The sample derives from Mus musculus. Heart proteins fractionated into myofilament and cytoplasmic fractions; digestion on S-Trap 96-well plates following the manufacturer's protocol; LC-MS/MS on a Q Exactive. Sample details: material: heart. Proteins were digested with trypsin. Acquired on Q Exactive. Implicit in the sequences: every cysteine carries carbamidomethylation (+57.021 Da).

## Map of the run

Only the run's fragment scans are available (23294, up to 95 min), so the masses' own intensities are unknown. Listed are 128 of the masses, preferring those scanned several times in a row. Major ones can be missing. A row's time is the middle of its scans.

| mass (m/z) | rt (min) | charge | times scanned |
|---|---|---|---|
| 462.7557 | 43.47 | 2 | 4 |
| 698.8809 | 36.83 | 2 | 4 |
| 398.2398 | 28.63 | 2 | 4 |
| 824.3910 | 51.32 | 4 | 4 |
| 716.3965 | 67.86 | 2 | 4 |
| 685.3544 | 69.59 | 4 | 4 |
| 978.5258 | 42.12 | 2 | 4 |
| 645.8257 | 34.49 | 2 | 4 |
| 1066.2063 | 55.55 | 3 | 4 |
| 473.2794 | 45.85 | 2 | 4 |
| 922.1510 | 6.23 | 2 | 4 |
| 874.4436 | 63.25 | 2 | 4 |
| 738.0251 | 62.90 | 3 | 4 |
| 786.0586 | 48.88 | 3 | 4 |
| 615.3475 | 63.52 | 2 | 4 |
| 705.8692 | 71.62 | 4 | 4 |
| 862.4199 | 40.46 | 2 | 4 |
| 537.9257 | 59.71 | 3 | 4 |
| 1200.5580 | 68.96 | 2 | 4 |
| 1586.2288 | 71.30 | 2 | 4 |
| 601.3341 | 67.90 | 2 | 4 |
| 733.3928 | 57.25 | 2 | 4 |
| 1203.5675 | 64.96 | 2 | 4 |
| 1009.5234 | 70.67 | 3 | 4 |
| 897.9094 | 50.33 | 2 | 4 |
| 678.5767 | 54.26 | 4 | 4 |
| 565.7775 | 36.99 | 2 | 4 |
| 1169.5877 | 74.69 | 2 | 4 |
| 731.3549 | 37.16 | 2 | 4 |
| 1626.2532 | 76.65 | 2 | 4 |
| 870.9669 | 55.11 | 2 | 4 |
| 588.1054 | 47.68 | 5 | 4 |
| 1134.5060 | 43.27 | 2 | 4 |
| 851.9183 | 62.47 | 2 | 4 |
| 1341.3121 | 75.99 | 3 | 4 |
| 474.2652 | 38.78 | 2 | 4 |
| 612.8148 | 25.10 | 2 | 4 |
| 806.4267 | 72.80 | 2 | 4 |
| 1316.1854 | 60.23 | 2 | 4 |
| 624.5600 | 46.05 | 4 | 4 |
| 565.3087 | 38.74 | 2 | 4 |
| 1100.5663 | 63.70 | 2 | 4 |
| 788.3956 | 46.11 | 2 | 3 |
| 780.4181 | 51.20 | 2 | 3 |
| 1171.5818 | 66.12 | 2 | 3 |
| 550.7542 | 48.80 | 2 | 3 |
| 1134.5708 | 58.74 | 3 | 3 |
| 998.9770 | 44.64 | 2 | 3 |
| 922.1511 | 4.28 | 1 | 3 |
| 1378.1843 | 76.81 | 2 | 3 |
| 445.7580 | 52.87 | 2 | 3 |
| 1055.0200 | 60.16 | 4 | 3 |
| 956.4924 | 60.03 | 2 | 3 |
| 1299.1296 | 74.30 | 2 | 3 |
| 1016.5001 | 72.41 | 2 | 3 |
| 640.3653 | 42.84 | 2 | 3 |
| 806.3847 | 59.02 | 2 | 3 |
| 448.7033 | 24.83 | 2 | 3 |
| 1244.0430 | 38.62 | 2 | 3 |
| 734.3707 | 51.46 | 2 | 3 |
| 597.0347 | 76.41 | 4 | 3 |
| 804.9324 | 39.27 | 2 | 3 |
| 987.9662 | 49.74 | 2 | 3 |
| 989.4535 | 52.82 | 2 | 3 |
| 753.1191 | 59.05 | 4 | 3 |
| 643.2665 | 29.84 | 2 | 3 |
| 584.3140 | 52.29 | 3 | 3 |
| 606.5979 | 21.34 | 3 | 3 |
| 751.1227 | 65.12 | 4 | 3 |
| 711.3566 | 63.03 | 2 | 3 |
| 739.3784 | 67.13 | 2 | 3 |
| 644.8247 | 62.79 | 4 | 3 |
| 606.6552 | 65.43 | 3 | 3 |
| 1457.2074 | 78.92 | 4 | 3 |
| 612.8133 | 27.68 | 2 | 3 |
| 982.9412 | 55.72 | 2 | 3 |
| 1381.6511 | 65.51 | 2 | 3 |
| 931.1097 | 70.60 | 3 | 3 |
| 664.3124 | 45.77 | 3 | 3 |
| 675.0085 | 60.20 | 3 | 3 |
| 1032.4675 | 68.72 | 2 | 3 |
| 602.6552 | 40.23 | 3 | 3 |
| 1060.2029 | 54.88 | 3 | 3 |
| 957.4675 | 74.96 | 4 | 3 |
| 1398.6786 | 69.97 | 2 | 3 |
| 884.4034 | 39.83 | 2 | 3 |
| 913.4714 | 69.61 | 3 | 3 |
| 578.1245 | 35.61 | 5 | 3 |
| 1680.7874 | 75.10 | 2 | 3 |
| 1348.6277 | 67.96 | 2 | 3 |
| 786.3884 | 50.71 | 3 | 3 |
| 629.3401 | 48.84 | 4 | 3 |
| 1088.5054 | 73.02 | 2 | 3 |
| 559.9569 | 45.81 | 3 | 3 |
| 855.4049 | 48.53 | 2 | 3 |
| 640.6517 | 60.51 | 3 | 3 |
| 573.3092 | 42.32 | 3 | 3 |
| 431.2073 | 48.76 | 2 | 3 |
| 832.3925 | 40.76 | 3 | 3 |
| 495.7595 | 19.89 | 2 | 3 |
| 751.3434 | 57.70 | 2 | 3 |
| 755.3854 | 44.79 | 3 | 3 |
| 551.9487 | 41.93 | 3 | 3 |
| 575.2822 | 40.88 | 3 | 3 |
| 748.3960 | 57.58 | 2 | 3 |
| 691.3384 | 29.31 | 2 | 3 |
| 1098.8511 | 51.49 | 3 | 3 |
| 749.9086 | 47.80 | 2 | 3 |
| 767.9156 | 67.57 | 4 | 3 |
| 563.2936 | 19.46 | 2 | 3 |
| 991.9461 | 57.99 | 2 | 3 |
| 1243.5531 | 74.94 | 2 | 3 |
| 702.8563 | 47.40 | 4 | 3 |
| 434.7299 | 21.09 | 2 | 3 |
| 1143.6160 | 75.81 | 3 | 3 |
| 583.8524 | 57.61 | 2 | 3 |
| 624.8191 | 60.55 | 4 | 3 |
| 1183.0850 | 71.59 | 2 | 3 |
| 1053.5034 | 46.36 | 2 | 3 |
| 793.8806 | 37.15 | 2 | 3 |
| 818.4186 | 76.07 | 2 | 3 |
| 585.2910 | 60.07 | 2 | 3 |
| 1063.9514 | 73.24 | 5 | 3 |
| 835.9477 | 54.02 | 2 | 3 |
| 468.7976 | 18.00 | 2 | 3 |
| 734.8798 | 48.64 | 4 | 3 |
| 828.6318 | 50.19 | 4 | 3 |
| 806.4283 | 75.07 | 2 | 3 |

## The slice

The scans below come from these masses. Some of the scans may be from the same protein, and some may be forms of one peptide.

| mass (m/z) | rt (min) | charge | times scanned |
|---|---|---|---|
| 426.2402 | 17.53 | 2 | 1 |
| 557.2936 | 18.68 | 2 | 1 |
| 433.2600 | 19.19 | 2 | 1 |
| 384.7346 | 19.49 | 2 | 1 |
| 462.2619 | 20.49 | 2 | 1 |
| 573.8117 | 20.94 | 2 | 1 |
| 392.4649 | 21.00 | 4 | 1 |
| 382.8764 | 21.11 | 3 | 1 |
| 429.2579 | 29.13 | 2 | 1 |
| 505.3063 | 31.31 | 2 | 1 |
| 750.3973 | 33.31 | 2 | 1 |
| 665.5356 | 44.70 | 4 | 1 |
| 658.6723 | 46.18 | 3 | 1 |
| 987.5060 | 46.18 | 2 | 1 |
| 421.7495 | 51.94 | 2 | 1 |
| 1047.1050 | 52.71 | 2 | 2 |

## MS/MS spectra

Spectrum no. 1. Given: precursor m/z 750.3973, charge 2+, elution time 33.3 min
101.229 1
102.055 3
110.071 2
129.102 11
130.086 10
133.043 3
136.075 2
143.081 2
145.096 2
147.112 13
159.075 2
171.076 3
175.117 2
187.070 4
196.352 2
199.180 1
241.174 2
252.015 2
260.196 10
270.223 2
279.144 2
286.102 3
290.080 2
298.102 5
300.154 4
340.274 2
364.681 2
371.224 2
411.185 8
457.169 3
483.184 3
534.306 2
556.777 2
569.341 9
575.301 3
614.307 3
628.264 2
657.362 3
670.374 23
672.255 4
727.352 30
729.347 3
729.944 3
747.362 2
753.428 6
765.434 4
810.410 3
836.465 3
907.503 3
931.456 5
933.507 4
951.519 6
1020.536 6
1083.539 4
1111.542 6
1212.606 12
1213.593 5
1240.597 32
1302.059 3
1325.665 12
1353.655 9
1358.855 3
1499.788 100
Proposed sequence: GELLRPSPTCEIK
Reliability: 0.99
Other contenders: n/a
Labelled peaks: 102.055 = imm E, 129.102 = y(1)-18, 130.086 = y(1)-17, 133.043 = imm C(cam), 147.112 = y(1), 159.075 = a(2), 187.070 = b(2), 260.196 = y(2), 300.154 = b(3), 371.224 = y(3)-18, 569.341 = b(5), 657.362 = y(11)^2, 729.347 = y(6)-18, 747.362 = y(6), 753.428 = b(7), 931.456 = y(8), 933.507 = b(9)-18, 951.519 = b(9), 1111.542 = b(10), 1212.606 = a(11), 1240.597 = b(11), 1353.655 = b(12), 1499.788 = prec

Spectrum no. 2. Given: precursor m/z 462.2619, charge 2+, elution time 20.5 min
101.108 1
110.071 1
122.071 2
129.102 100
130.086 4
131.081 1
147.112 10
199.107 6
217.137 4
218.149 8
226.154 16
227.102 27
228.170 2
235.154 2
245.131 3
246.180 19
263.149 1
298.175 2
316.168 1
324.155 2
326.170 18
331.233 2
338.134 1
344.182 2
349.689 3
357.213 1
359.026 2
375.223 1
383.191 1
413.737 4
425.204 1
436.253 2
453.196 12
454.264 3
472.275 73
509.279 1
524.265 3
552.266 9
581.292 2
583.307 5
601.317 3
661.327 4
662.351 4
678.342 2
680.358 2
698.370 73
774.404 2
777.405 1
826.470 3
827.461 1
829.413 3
Proposed sequence: PKPEPEVK
Reliability: 0.99
Other contenders: n/a
Labelled peaks: 101.108 = imm K, 129.102 = y(1)-18, 130.086 = y(1)-17, 147.112 = y(1), 199.107 = int. PE-28, 226.154 = b(2), 227.102 = int. PE, 228.170 = y(2)-18, 246.180 = y(2), 324.155 = int. PEP, 326.170 = int. PEV, 349.689 = y(6)^2, 357.213 = y(3)-18, 375.223 = y(3), 413.737 = y(7)^2, 453.196 = int. PEPE, 454.264 = y(4)-18, 472.275 = y(4), 552.266 = int. PEPEV, 583.307 = y(5)-18, 601.317 = y(5), 678.342 = b(6), 680.358 = y(6)-18, 698.370 = y(6), 777.405 = b(7), 826.470 = y(7)

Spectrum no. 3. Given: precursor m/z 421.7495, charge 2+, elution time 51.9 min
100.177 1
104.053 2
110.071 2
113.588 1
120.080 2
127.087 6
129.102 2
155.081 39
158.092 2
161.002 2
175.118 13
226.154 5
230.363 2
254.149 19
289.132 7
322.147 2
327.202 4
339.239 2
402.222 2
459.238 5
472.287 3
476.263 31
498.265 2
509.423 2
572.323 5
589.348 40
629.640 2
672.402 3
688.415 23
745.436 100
Proposed sequence: PGVIGLMR
Reliability: 0.99
Other contenders: n/a
Labelled peaks: 104.053 = imm M, 127.087 = a(2), 155.081 = b(2), 158.092 = y(1)-17, 175.118 = y(1), 226.154 = a(3), 254.149 = b(3), 289.132 = y(2)-17, 327.202 = int. GVIG, 459.238 = y(4)-17, 476.263 = y(4), 572.323 = y(5)-17, 589.348 = y(5), 688.415 = y(6), 745.436 = y(7)

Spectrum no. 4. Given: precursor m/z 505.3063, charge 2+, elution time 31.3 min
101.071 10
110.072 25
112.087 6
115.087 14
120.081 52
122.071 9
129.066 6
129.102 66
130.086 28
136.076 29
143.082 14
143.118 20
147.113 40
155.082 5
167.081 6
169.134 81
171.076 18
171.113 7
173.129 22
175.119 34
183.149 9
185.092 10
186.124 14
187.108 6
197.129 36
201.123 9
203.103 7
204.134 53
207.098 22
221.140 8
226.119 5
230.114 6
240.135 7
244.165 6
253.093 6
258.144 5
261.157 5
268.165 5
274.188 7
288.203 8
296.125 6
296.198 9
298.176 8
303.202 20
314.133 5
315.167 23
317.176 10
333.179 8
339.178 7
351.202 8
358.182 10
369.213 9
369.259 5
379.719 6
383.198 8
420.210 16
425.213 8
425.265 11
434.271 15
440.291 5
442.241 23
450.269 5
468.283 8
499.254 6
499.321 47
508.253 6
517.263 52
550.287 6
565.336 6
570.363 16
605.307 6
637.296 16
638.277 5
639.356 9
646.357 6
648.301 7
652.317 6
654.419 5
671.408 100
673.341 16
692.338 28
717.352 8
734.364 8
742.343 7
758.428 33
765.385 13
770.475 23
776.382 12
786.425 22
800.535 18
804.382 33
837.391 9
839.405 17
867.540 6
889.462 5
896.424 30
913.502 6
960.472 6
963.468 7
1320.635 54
Proposed sequence: AAPVTAPVVGK
Reliability: 0.99
Other contenders: n/a
Labelled peaks: 115.087 = a(2), 129.102 = y(1)-18, 130.086 = y(1)-17, 143.082 = b(2), 147.113 = y(1), 186.124 = y(2)-18, 187.108 = y(2)-17, 204.134 = y(2), 240.135 = b(3), 268.165 = int. APV, 296.198 = int. PVV, 298.176 = int. PVT, 303.202 = y(3), 369.213 = int. APVT, 425.265 = y(9)-18^2, 434.271 = y(9)^2, 499.321 = y(5), 565.336 = int. PVTAPV, 570.363 = y(6), 671.408 = y(7), 770.475 = y(8), 867.540 = y(9)

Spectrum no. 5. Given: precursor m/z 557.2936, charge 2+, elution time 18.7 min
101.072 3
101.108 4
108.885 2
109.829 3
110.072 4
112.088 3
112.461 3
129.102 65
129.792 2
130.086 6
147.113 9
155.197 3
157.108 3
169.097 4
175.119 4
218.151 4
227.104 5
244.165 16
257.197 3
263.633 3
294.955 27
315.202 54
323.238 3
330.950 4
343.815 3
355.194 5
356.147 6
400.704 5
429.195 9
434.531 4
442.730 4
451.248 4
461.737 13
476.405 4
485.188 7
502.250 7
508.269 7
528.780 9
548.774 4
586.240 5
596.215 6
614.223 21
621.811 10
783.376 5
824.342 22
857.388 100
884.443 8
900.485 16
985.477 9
Proposed sequence: KKPEEEEPK
Reliability: 0.98
Other contenders: n/a
Labelled peaks: 101.108 = a(1), 129.102 = y(1)-18, 130.086 = y(1)-17, 147.113 = y(1), 244.165 = y(2), 257.197 = b(2), 355.194 = y(3)-18, 356.147 = int. PEE, 429.195 = y(7)^2, 485.188 = int. PEEE, 502.250 = y(4), 548.774 = prec-17^2, 857.388 = y(7), 985.477 = y(8)

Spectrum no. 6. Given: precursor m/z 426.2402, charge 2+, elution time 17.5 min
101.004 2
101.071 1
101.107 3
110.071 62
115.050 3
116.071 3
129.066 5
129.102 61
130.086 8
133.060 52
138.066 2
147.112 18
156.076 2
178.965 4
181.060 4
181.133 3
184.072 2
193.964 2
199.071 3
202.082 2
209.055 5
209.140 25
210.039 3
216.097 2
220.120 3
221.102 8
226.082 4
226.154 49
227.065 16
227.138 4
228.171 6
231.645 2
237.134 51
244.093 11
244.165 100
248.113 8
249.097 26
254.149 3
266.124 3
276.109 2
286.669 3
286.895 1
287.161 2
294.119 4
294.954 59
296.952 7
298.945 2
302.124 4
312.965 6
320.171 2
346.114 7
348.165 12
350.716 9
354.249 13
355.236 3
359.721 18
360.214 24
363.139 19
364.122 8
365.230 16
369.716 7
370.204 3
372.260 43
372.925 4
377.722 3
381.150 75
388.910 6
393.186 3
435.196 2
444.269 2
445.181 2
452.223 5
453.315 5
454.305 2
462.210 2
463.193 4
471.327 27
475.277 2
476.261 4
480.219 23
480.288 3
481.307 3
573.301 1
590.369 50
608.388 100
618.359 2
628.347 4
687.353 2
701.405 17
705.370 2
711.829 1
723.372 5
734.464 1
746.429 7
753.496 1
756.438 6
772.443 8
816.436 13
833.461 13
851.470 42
Proposed sequence: DQHVKPK
Reliability: 0.99
Other contenders: n/a
Labelled peaks: 101.071 = imm Q, 101.107 = imm K, 110.071 = imm H, 129.102 = y(1)-18, 130.086 = y(1)-17, 147.112 = y(1), 209.140 = int. HV-28, 216.097 = a(2), 226.082 = b(2)-18, 226.154 = y(2)-18, 227.065 = b(2)-17, 227.138 = y(2)-17, 228.171 = int. VK, 237.134 = int. HV, 244.093 = b(2), 244.165 = y(2), 266.124 = int. QH, 354.249 = y(3)-18, 355.236 = y(3)-17, 360.214 = y(6)-17^2, 363.139 = b(3)-18, 364.122 = b(3)-17, 365.230 = int. HVK, 372.260 = y(3), 381.150 = b(3), 452.223 = a(4), 453.315 = y(4)-18, 454.305 = y(4)-17, 462.210 = b(4)-18, 463.193 = b(4)-17, 471.327 = y(4), 480.219 = b(4), 608.388 = y(5), 687.353 = b(6)-18, 705.370 = b(6), 851.470 = prec

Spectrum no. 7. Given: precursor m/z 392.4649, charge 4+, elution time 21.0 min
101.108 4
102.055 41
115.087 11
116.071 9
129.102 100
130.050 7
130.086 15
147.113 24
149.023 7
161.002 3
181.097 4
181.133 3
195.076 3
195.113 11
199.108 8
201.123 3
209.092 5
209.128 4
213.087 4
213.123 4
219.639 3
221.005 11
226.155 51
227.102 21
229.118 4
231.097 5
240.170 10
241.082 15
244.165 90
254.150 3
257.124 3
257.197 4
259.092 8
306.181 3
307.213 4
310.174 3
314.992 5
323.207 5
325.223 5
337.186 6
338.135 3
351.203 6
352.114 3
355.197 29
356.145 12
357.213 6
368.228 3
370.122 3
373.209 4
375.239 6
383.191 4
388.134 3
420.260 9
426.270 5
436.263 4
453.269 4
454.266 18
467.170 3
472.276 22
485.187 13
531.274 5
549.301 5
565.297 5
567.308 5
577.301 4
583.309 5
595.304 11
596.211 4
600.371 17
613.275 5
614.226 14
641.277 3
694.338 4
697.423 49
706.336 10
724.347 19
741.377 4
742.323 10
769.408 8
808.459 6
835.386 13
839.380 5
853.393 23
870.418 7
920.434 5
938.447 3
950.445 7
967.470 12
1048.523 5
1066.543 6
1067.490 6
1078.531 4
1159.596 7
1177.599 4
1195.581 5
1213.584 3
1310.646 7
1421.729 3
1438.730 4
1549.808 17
Compared with scan 5, the neutral mass is about 453.26 Da heavier. Shared peaks include that scan's b(2), y(1) and y(2). Shifted by that mass: scan 5's y(7) to 1310.646 (y(11) here), y(8) to 1438.730 (y(12) here).
Proposed sequence: KKPEEEEPKVEPK
Reliability: 0.99
Other contenders: n/a
Labelled peaks: 101.108 = a(1), 102.055 = imm E, 129.102 = b(2)^2, 130.086 = y(1)-17, 147.113 = y(1), 199.108 = int. PE-28, 201.123 = int. VE-28, 209.092 = int. PE-18, 226.155 = y(2)-18, 227.102 = int. PE, 229.118 = int. VE, 231.097 = int. EE-28, 240.170 = b(2)-17, 241.082 = int. EE-18, 244.165 = y(2), 257.197 = b(2), 259.092 = int. EE, 325.223 = int. PKV, 338.135 = int. PEE-18, 355.197 = y(3)-18, 356.145 = int. PEE, 357.213 = int. KVE, 370.122 = int. EEE-18, 373.209 = y(3), 388.134 = int. EEE, 454.266 = y(4)-18, 472.276 = y(4), 485.187 = int. PEEE, 595.304 = b(5)-17, 600.371 = y(5), 614.226 = int. PEEEE, 697.423 = y(6), 724.347 = b(6)-17, 741.377 = b(6), 808.459 = y(7)-18, 853.393 = b(7)-17, 870.418 = b(7), 950.445 = b(8)-17, 967.470 = b(8), 1066.543 = y(9)-18, 1078.531 = b(9)-17, 1177.599 = b(10)-17, 1195.581 = y(10)-18, 1213.584 = y(10), 1310.646 = y(11), 1438.730 = y(12)

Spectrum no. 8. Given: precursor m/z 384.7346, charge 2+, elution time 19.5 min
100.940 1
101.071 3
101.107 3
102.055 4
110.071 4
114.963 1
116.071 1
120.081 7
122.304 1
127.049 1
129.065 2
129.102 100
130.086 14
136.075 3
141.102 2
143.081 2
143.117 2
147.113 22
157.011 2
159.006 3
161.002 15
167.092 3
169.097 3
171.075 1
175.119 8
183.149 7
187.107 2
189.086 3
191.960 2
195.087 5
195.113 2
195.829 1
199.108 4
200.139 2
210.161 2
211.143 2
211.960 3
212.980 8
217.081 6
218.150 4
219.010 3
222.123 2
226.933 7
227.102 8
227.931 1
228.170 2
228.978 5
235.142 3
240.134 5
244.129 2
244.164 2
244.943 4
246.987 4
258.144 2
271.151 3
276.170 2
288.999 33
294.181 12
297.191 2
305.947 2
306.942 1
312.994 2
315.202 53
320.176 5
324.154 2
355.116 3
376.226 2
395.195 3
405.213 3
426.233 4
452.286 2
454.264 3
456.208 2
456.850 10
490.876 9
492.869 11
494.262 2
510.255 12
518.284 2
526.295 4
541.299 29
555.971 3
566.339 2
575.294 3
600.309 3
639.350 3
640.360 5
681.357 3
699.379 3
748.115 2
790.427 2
Proposed sequence: KVPEPAK
Reliability: 0.98
Other contenders: n/a
Labelled peaks: 101.107 = a(1), 102.055 = imm E, 129.102 = y(1)-18, 130.086 = y(1)-17, 147.113 = y(1), 200.139 = y(2)-18, 210.161 = b(2)-18, 211.143 = b(2)-17, 218.150 = y(2), 228.170 = b(2), 271.151 = y(5)^2, 297.191 = y(3)-18, 315.202 = y(3), 324.154 = int. PEP, 395.195 = int. PEPA, 426.233 = y(4)-18, 454.264 = b(4), 541.299 = y(5), 640.360 = y(6)

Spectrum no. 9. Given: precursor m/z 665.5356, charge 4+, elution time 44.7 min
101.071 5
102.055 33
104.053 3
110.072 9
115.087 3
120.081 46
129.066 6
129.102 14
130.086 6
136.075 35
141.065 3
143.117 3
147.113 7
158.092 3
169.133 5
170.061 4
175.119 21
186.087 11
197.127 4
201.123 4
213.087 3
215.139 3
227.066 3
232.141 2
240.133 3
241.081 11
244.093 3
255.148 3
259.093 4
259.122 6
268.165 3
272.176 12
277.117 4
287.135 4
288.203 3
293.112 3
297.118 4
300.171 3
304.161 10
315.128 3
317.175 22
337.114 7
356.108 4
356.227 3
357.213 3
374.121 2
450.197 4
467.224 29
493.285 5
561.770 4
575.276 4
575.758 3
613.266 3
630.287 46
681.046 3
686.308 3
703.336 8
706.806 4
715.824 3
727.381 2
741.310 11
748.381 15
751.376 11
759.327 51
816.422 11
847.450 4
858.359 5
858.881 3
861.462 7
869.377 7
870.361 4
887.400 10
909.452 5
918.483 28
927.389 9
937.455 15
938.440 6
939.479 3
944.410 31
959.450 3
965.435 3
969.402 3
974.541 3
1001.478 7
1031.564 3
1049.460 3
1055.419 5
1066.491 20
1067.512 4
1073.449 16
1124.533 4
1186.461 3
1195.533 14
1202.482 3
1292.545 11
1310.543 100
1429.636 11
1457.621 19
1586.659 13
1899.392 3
Proposed sequence: KQVHEEWEEDFEEGQEYYER
Reliability: 0.99
Other contenders: n/a
Labelled peaks: 101.071 = imm Q, 102.055 = imm E, 110.072 = imm H, 120.081 = b(2)-18^2, 136.075 = imm Y, 158.092 = y(1)-17, 175.119 = y(1), 186.087 = int. GQ, 240.133 = b(2)-17, 241.081 = int. EE-18, 259.093 = int. EE, 277.117 = int. FE, 287.135 = y(2)-17, 293.112 = int. EY, 297.118 = int. EGQ-18, 304.161 = y(2), 315.128 = int. EGQ, 356.227 = b(3), 450.197 = y(3)-17, 467.224 = y(3), 493.285 = b(4), 613.266 = y(4)-17, 630.287 = y(4), 741.310 = y(5)-18, 751.376 = b(6), 759.327 = y(5), 858.359 = b(13)^2, 869.377 = y(6)-18, 870.361 = y(6)-17, 887.400 = y(6), 909.452 = a(7), 927.389 = y(7)-17, 937.455 = b(7), 944.410 = y(7), 1049.460 = b(8)-17, 1066.491 = b(8), 1073.449 = y(8), 1195.533 = b(9), 1202.482 = y(9), 1292.545 = b(10)-18, 1310.543 = b(10), 1429.636 = a(11), 1457.621 = b(11), 1586.659 = b(12)

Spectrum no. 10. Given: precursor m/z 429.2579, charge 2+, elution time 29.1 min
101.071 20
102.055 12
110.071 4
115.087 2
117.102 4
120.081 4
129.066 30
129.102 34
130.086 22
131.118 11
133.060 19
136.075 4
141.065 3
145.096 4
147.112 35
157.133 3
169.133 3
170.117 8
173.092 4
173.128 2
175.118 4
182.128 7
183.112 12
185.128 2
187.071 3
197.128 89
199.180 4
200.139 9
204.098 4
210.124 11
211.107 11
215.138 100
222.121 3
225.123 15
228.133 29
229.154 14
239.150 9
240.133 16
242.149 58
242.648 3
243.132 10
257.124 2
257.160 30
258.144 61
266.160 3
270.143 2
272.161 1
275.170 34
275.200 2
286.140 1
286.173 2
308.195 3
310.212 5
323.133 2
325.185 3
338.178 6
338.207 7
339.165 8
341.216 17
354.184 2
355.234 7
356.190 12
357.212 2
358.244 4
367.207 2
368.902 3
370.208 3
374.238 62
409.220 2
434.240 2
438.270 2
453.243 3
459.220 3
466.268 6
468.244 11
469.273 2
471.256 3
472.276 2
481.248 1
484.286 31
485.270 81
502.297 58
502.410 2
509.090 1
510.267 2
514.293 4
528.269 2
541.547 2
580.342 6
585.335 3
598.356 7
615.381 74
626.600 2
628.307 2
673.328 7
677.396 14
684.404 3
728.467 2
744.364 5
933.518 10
Proposed sequence: EIIQVQK
Reliability: 0.99
Other contenders: n/a
Labelled peaks: 101.071 = imm Q, 102.055 = a(1), 129.102 = y(1)-18, 130.086 = y(1)-17, 147.112 = y(1), 200.139 = int. QV-28, 215.138 = a(2), 225.123 = b(2)-18, 228.133 = int. QV, 242.149 = int. IQ, 243.132 = b(2), 257.160 = y(2)-18, 258.144 = y(2)-17, 275.170 = y(2), 308.195 = y(5)^2, 338.207 = b(3)-18, 341.216 = int. IQV, 355.234 = int. IIQ, 356.190 = int. QVQ, 357.212 = y(3)-17, 374.238 = y(3), 466.268 = b(4)-18, 469.273 = int. IQVQ, 484.286 = y(4)-18, 485.270 = y(4)-17, 502.297 = y(4), 598.356 = y(5)-17, 615.381 = y(5), 728.467 = y(6)

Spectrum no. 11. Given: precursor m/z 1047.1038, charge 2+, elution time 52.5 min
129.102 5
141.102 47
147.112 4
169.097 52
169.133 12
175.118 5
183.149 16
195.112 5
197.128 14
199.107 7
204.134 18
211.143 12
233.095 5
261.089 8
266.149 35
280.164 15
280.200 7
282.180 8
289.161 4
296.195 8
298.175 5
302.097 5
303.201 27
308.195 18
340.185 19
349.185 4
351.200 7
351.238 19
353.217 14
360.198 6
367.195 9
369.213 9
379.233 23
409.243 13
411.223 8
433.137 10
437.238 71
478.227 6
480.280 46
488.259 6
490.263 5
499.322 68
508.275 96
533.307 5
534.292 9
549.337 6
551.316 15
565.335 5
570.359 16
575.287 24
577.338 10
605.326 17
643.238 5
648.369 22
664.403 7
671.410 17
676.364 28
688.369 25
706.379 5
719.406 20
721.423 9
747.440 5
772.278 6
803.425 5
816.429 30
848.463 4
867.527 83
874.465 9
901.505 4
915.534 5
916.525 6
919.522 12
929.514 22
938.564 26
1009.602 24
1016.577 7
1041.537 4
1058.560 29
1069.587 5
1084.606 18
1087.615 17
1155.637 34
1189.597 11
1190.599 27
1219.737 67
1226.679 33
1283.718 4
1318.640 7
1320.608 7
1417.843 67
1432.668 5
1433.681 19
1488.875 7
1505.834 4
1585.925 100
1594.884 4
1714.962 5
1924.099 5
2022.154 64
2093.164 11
Relative to scan 4, the neutral mass is about 1083.59 Da heavier. The peaks in common include that scan's y(1), y(2), y(3), y(5), y(6), y(7) and y(9). Moved by the same mass: scan 4's b(2) to 1226.679 (b(13) here).
Proposed sequence: APPIEPAPTPIAAPVTAPVVGK
Reliability: 0.99
Other contenders: n/a
Labelled peaks: 129.102 = y(1)-18, 141.102 = a(2), 147.112 = y(1), 169.097 = b(2), 169.133 = int. PV-28, 183.149 = int. PI-28, 195.112 = int. PP, 197.128 = int. PV, 199.107 = int. PT, 204.134 = y(2), 211.143 = int. PI, 266.149 = b(3), 280.164 = int. PVT-18, 282.180 = int. PIA, 296.195 = int. PVV, 298.175 = int. PVT, 303.201 = y(3), 308.195 = int. PPI, 340.185 = int. PIE, 351.238 = a(4), 353.217 = int. PIAA, 367.195 = int. PAPT, 369.213 = int. APVT, 379.233 = b(4), 409.243 = int. PTPI, 411.223 = int. IEPA, 437.238 = int. PPIE, 480.280 = a(5), 490.263 = b(5)-18, 499.322 = y(5), 508.275 = b(5), 534.292 = int. PPIEP, 549.337 = int. PIAAPV, 551.316 = int. PTPIAA, 565.335 = int. PVTAPV, 570.359 = y(6), 605.326 = b(6), 648.369 = a(7), 671.410 = y(7), 676.364 = b(7), 867.527 = y(9), 874.465 = b(9), 938.564 = y(10), 1009.602 = y(11), 1084.606 = b(11), 1155.637 = b(12), 1219.737 = y(13), 1226.679 = b(13), 1417.843 = y(15), 1488.875 = y(16), 1505.834 = b(16)-18, 1585.925 = y(17), 1594.884 = b(17), 1714.962 = y(18), 2022.154 = y(21)

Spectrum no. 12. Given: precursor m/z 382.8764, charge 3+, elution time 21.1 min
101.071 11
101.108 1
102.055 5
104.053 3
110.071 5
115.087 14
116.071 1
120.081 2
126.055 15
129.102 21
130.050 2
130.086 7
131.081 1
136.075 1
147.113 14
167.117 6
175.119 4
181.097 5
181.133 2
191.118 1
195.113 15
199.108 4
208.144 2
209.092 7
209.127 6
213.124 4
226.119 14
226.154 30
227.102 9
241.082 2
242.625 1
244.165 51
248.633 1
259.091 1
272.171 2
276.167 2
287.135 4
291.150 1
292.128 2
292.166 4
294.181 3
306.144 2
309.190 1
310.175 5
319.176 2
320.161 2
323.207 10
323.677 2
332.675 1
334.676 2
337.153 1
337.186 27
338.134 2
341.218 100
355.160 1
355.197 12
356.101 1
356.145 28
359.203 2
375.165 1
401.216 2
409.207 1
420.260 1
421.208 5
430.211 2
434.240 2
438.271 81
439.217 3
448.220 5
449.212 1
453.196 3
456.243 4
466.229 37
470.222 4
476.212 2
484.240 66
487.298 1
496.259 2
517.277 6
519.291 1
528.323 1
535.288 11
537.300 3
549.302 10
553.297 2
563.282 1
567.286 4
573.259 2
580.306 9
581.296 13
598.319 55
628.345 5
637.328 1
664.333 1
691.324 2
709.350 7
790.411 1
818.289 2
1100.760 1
Proposed sequence: KPEEPQPPPK
Reliability: 0.99
Other contenders: n/a
Labelled peaks: 101.071 = imm Q, 101.108 = a(1), 102.055 = imm E, 129.102 = y(1)-18, 130.086 = y(1)-17, 147.113 = y(1), 167.117 = int. PP-28, 195.113 = int. PP, 199.108 = int. PE-28, 208.144 = b(2)-18, 209.092 = int. PE-18, 209.127 = b(2)-17, 226.119 = int. PQ, 226.154 = b(2), 227.102 = int. PE, 241.082 = int. EE-18, 242.625 = b(4)^2, 244.165 = y(2), 259.091 = int. EE, 291.150 = b(5)^2, 292.166 = int. PPP, 323.207 = y(3)-18, 323.677 = y(6)-17^2, 337.153 = int. EPQ-18, 337.186 = b(3)-18, 338.134 = int. PEE-18, 341.218 = y(3), 355.160 = int. EPQ, 355.197 = b(3), 356.145 = int. PEE, 420.260 = y(4)-18, 438.271 = y(4), 453.196 = int. PEEP, 456.243 = a(4), 466.229 = b(4)-18, 484.240 = b(4), 517.277 = int. PQPPP, 549.302 = y(5)-17, 553.297 = a(5), 563.282 = b(5)-18, 581.296 = b(5), 709.350 = b(6)

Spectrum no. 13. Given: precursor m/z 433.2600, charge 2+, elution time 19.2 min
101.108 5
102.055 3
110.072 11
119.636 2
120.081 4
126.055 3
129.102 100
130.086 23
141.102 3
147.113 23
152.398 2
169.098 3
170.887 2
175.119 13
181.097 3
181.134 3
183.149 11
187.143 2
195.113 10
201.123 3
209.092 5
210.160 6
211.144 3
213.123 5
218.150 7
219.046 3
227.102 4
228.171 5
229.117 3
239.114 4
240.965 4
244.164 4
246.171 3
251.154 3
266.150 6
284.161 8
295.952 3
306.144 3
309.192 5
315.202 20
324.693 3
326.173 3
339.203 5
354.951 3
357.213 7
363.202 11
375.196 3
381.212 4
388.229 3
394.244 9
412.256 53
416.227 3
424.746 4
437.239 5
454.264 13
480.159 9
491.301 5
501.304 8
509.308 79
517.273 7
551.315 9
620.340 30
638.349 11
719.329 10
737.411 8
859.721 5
Proposed sequence: KVEPPPAK
Reliability: 0.99
Other contenders: n/a
Labelled peaks: 101.108 = a(1), 102.055 = imm E, 129.102 = y(1)-18, 130.086 = y(1)-17, 141.102 = int. PA-28, 147.113 = y(1), 169.098 = int. PA, 195.113 = int. PP, 201.123 = y(2)-17, 209.092 = int. EP-18, 210.160 = b(2)-18, 211.144 = b(2)-17, 218.150 = y(2), 227.102 = int. EP, 228.171 = b(2), 229.117 = int. VE, 266.150 = int. PPA, 315.202 = y(3), 324.693 = b(6)^2, 326.173 = int. VEP, 339.203 = b(3)-18, 357.213 = b(3), 363.202 = int. PPPA, 394.244 = y(4)-18, 412.256 = y(4), 424.746 = prec-17^2, 437.239 = b(4)-17, 454.264 = b(4), 509.308 = y(5), 551.315 = b(5), 620.340 = y(6)-18, 638.349 = y(6), 737.411 = y(7)

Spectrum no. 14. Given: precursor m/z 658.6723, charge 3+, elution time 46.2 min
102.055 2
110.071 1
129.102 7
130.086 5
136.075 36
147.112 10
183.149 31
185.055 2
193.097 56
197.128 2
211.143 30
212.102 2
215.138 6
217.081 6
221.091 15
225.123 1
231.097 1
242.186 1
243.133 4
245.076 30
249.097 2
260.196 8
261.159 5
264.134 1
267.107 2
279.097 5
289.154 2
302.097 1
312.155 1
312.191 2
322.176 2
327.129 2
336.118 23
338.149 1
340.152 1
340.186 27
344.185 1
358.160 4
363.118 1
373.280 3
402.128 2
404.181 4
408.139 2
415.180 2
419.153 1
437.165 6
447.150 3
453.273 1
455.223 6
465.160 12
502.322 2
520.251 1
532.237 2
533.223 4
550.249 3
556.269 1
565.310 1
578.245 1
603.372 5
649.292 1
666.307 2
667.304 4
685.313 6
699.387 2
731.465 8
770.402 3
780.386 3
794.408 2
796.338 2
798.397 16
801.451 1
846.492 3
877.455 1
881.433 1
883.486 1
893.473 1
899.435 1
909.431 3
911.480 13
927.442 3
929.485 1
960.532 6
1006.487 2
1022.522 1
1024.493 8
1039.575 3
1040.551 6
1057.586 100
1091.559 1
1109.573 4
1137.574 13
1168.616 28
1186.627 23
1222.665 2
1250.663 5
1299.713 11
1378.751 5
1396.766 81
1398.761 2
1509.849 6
Proposed sequence: GYDEIPLEPNDKTEILK
Reliability: 0.99
Other contenders: n/a
Labelled peaks: 102.055 = imm E, 129.102 = y(1)-18, 130.086 = y(1)-17, 136.075 = imm Y, 147.112 = y(1), 183.149 = int. IP-28, 193.097 = a(2), 211.143 = int. IP, 212.102 = int. PN, 215.138 = int. EI-28, 217.081 = int. DE-28, 221.091 = b(2), 225.123 = int. EI-18, 231.097 = int. TE, 242.186 = y(2)-18, 243.133 = int. EI, 245.076 = int. DE, 260.196 = y(2), 279.097 = int. YD, 322.176 = int. EIP-18, 327.129 = int. PND, 336.118 = b(3), 340.152 = int. DEI-18, 340.186 = int. EIP, 358.160 = int. DEI, 373.280 = y(3), 408.139 = int. YDE, 437.165 = a(4), 447.150 = b(4)-18, 453.273 = int. EIPL, 455.223 = int. PNDK, 465.160 = b(4), 502.322 = y(4), 550.249 = a(5), 556.269 = int. PNDKT, 578.245 = b(5), 603.372 = y(5), 666.307 = int. PLEPND, 685.313 = int. PNDKTE, 731.465 = y(6), 846.492 = y(7), 877.455 = y(15)^2, 960.532 = y(8), 1039.575 = y(9)-18, 1040.551 = y(9)-17, 1057.586 = y(9), 1168.616 = y(10)-18, 1186.627 = y(10), 1299.713 = y(11), 1378.751 = y(12)-18, 1396.766 = y(12), 1509.849 = y(13)

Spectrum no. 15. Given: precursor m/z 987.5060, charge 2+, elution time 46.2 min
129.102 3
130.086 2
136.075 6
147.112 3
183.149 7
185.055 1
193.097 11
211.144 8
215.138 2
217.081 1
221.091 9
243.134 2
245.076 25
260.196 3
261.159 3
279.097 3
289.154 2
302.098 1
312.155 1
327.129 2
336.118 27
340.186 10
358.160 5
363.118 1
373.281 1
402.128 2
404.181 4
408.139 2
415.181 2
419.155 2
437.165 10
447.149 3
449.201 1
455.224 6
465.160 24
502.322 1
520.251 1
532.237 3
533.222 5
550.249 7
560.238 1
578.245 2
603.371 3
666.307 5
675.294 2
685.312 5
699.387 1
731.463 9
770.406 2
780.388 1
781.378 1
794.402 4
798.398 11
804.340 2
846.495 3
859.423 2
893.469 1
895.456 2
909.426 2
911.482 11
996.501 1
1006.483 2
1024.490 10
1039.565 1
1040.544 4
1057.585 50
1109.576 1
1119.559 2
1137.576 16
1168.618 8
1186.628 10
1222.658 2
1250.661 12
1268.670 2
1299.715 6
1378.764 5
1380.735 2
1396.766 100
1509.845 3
Same neutral mass as scan 14, in a different charge state and at about the same time. Recurring here: scan 14's y(5), y(6), y(7), y(9), y(10), y(11), y(12) and y(13).
Proposed sequence: GYDEIPLEPNDKTEILK
Reliability: 0.99
Other contenders: n/a
Labelled peaks: 129.102 = y(1)-18, 130.086 = y(1)-17, 136.075 = imm Y, 147.112 = y(1), 183.149 = int. IP-28, 193.097 = a(2), 211.144 = int. IP, 215.138 = int. EI-28, 217.081 = int. DE-28, 221.091 = b(2), 243.134 = int. EI, 245.076 = int. DE, 260.196 = y(2), 279.097 = int. YD, 327.129 = int. PND, 336.118 = b(3), 340.186 = int. EIP, 358.160 = int. DEI, 373.281 = y(3), 408.139 = int. YDE, 437.165 = a(4), 447.149 = b(4)-18, 455.224 = int. PNDK, 465.160 = b(4), 502.322 = y(4), 550.249 = a(5), 560.238 = b(5)-18, 578.245 = b(5), 603.371 = y(5), 666.307 = int. PLEPND, 675.294 = b(6), 685.312 = int. PNDKTE, 731.463 = y(6), 846.495 = y(7), 1057.585 = y(9), 1168.618 = y(10)-18, 1186.628 = y(10), 1299.715 = y(11), 1378.764 = y(12)-18, 1396.766 = y(12), 1509.845 = y(13)

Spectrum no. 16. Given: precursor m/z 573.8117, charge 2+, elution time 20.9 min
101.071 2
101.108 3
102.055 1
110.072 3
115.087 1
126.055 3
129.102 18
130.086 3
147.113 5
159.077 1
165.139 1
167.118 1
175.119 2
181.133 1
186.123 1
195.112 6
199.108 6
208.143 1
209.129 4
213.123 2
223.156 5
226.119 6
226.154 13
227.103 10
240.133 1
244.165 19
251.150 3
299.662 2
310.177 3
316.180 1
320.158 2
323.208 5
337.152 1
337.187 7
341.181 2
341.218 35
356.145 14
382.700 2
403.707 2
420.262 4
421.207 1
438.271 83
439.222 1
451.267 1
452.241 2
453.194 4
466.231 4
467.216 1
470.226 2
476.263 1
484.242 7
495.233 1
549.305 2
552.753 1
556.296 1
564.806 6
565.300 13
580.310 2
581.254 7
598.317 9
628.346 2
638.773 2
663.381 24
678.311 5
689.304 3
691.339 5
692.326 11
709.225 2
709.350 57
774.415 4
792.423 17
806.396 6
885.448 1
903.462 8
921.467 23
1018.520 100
The same neutral mass as scan 12, at another charge and at about the same time. Recurring here: scan 12's b(2), b(4), b(6), y(1), y(2), y(3) and y(4).
Proposed sequence: KPEEPQPPPK
Reliability: 0.99
Other contenders: n/a
Labelled peaks: 101.071 = imm Q, 101.108 = a(1), 102.055 = imm E, 129.102 = y(1)-18, 130.086 = y(1)-17, 147.113 = y(1), 167.118 = int. PP-28, 195.112 = int. PP, 199.108 = int. PE-28, 208.143 = b(2)-18, 209.129 = b(2)-17, 226.119 = int. PQ, 226.154 = b(2), 227.103 = int. PE, 244.165 = y(2), 323.208 = y(3)-18, 337.187 = b(3)-18, 341.218 = y(3), 356.145 = int. PEE, 403.707 = b(7)^2, 420.262 = y(4)-18, 438.271 = y(4), 466.231 = b(4)-18, 467.216 = b(4)-17, 484.242 = b(4), 549.305 = y(5)-17, 564.806 = prec-18^2, 565.300 = prec-17^2, 581.254 = int. PEEPQ, 663.381 = y(6), 678.311 = int. PEEPQP, 691.339 = b(6)-18, 692.326 = b(6)-17, 709.350 = b(6), 774.415 = y(7)-18, 792.423 = y(7), 806.396 = b(7), 885.448 = b(8)-18, 903.462 = b(8), 921.467 = y(8), 1018.520 = y(9)

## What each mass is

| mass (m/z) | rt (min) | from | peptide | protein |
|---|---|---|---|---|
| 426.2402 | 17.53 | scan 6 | DQHVKPK | Ttn |
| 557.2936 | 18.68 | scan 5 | KKPEEEEPK | Ttn |
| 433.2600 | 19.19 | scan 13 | KVEPPPAK | Ttn (or a close relative) |
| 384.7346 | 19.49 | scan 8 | KVPEPAK | Ttn |
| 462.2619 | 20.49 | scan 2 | PKPEPEVK | Ttn |
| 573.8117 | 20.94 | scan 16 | KPEEPQPPPK | Ttn |
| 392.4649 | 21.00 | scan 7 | KKPEEEEPKVEPK | Ttn |
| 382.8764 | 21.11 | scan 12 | KPEEPQPPPK | Ttn |
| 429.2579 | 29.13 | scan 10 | EIIQVQK | Ttn |
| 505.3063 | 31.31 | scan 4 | AAPVTAPVVGK | Ttn |
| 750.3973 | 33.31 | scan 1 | GELLRPSPTCEIK | Ttn |
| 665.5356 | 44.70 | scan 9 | KQVHEEWEEDFEEGQEYYER | Ttn |
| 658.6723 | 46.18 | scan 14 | GYDEIPLEPNDKTEILK | Ttn |
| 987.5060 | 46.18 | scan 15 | GYDEIPLEPNDKTEILK | Ttn |
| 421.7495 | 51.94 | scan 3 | PGVIGLMR | Ttn |
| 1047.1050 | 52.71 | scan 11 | APPIEPAPTPIAAPVTAPVVGK | Ttn |

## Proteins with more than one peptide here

- Scans 1, 2, 3, 4, 5, 6, 7, 8, 9, 10, 11, 12, 13, 14, 15 and 16: 14 peptides of Titin (Ttn, A2ASS6). These scans cover residues 9997-10016, 10035-10041, 10928-10935, 12746-12758, 12765-12774, 12790-12796, 12813-12820, 12824-12845, 13049-13056, 13103-13109, 13130-13146 and 13222-13234 of its 35213 residues. 1 of the peptides could also come from a close relative.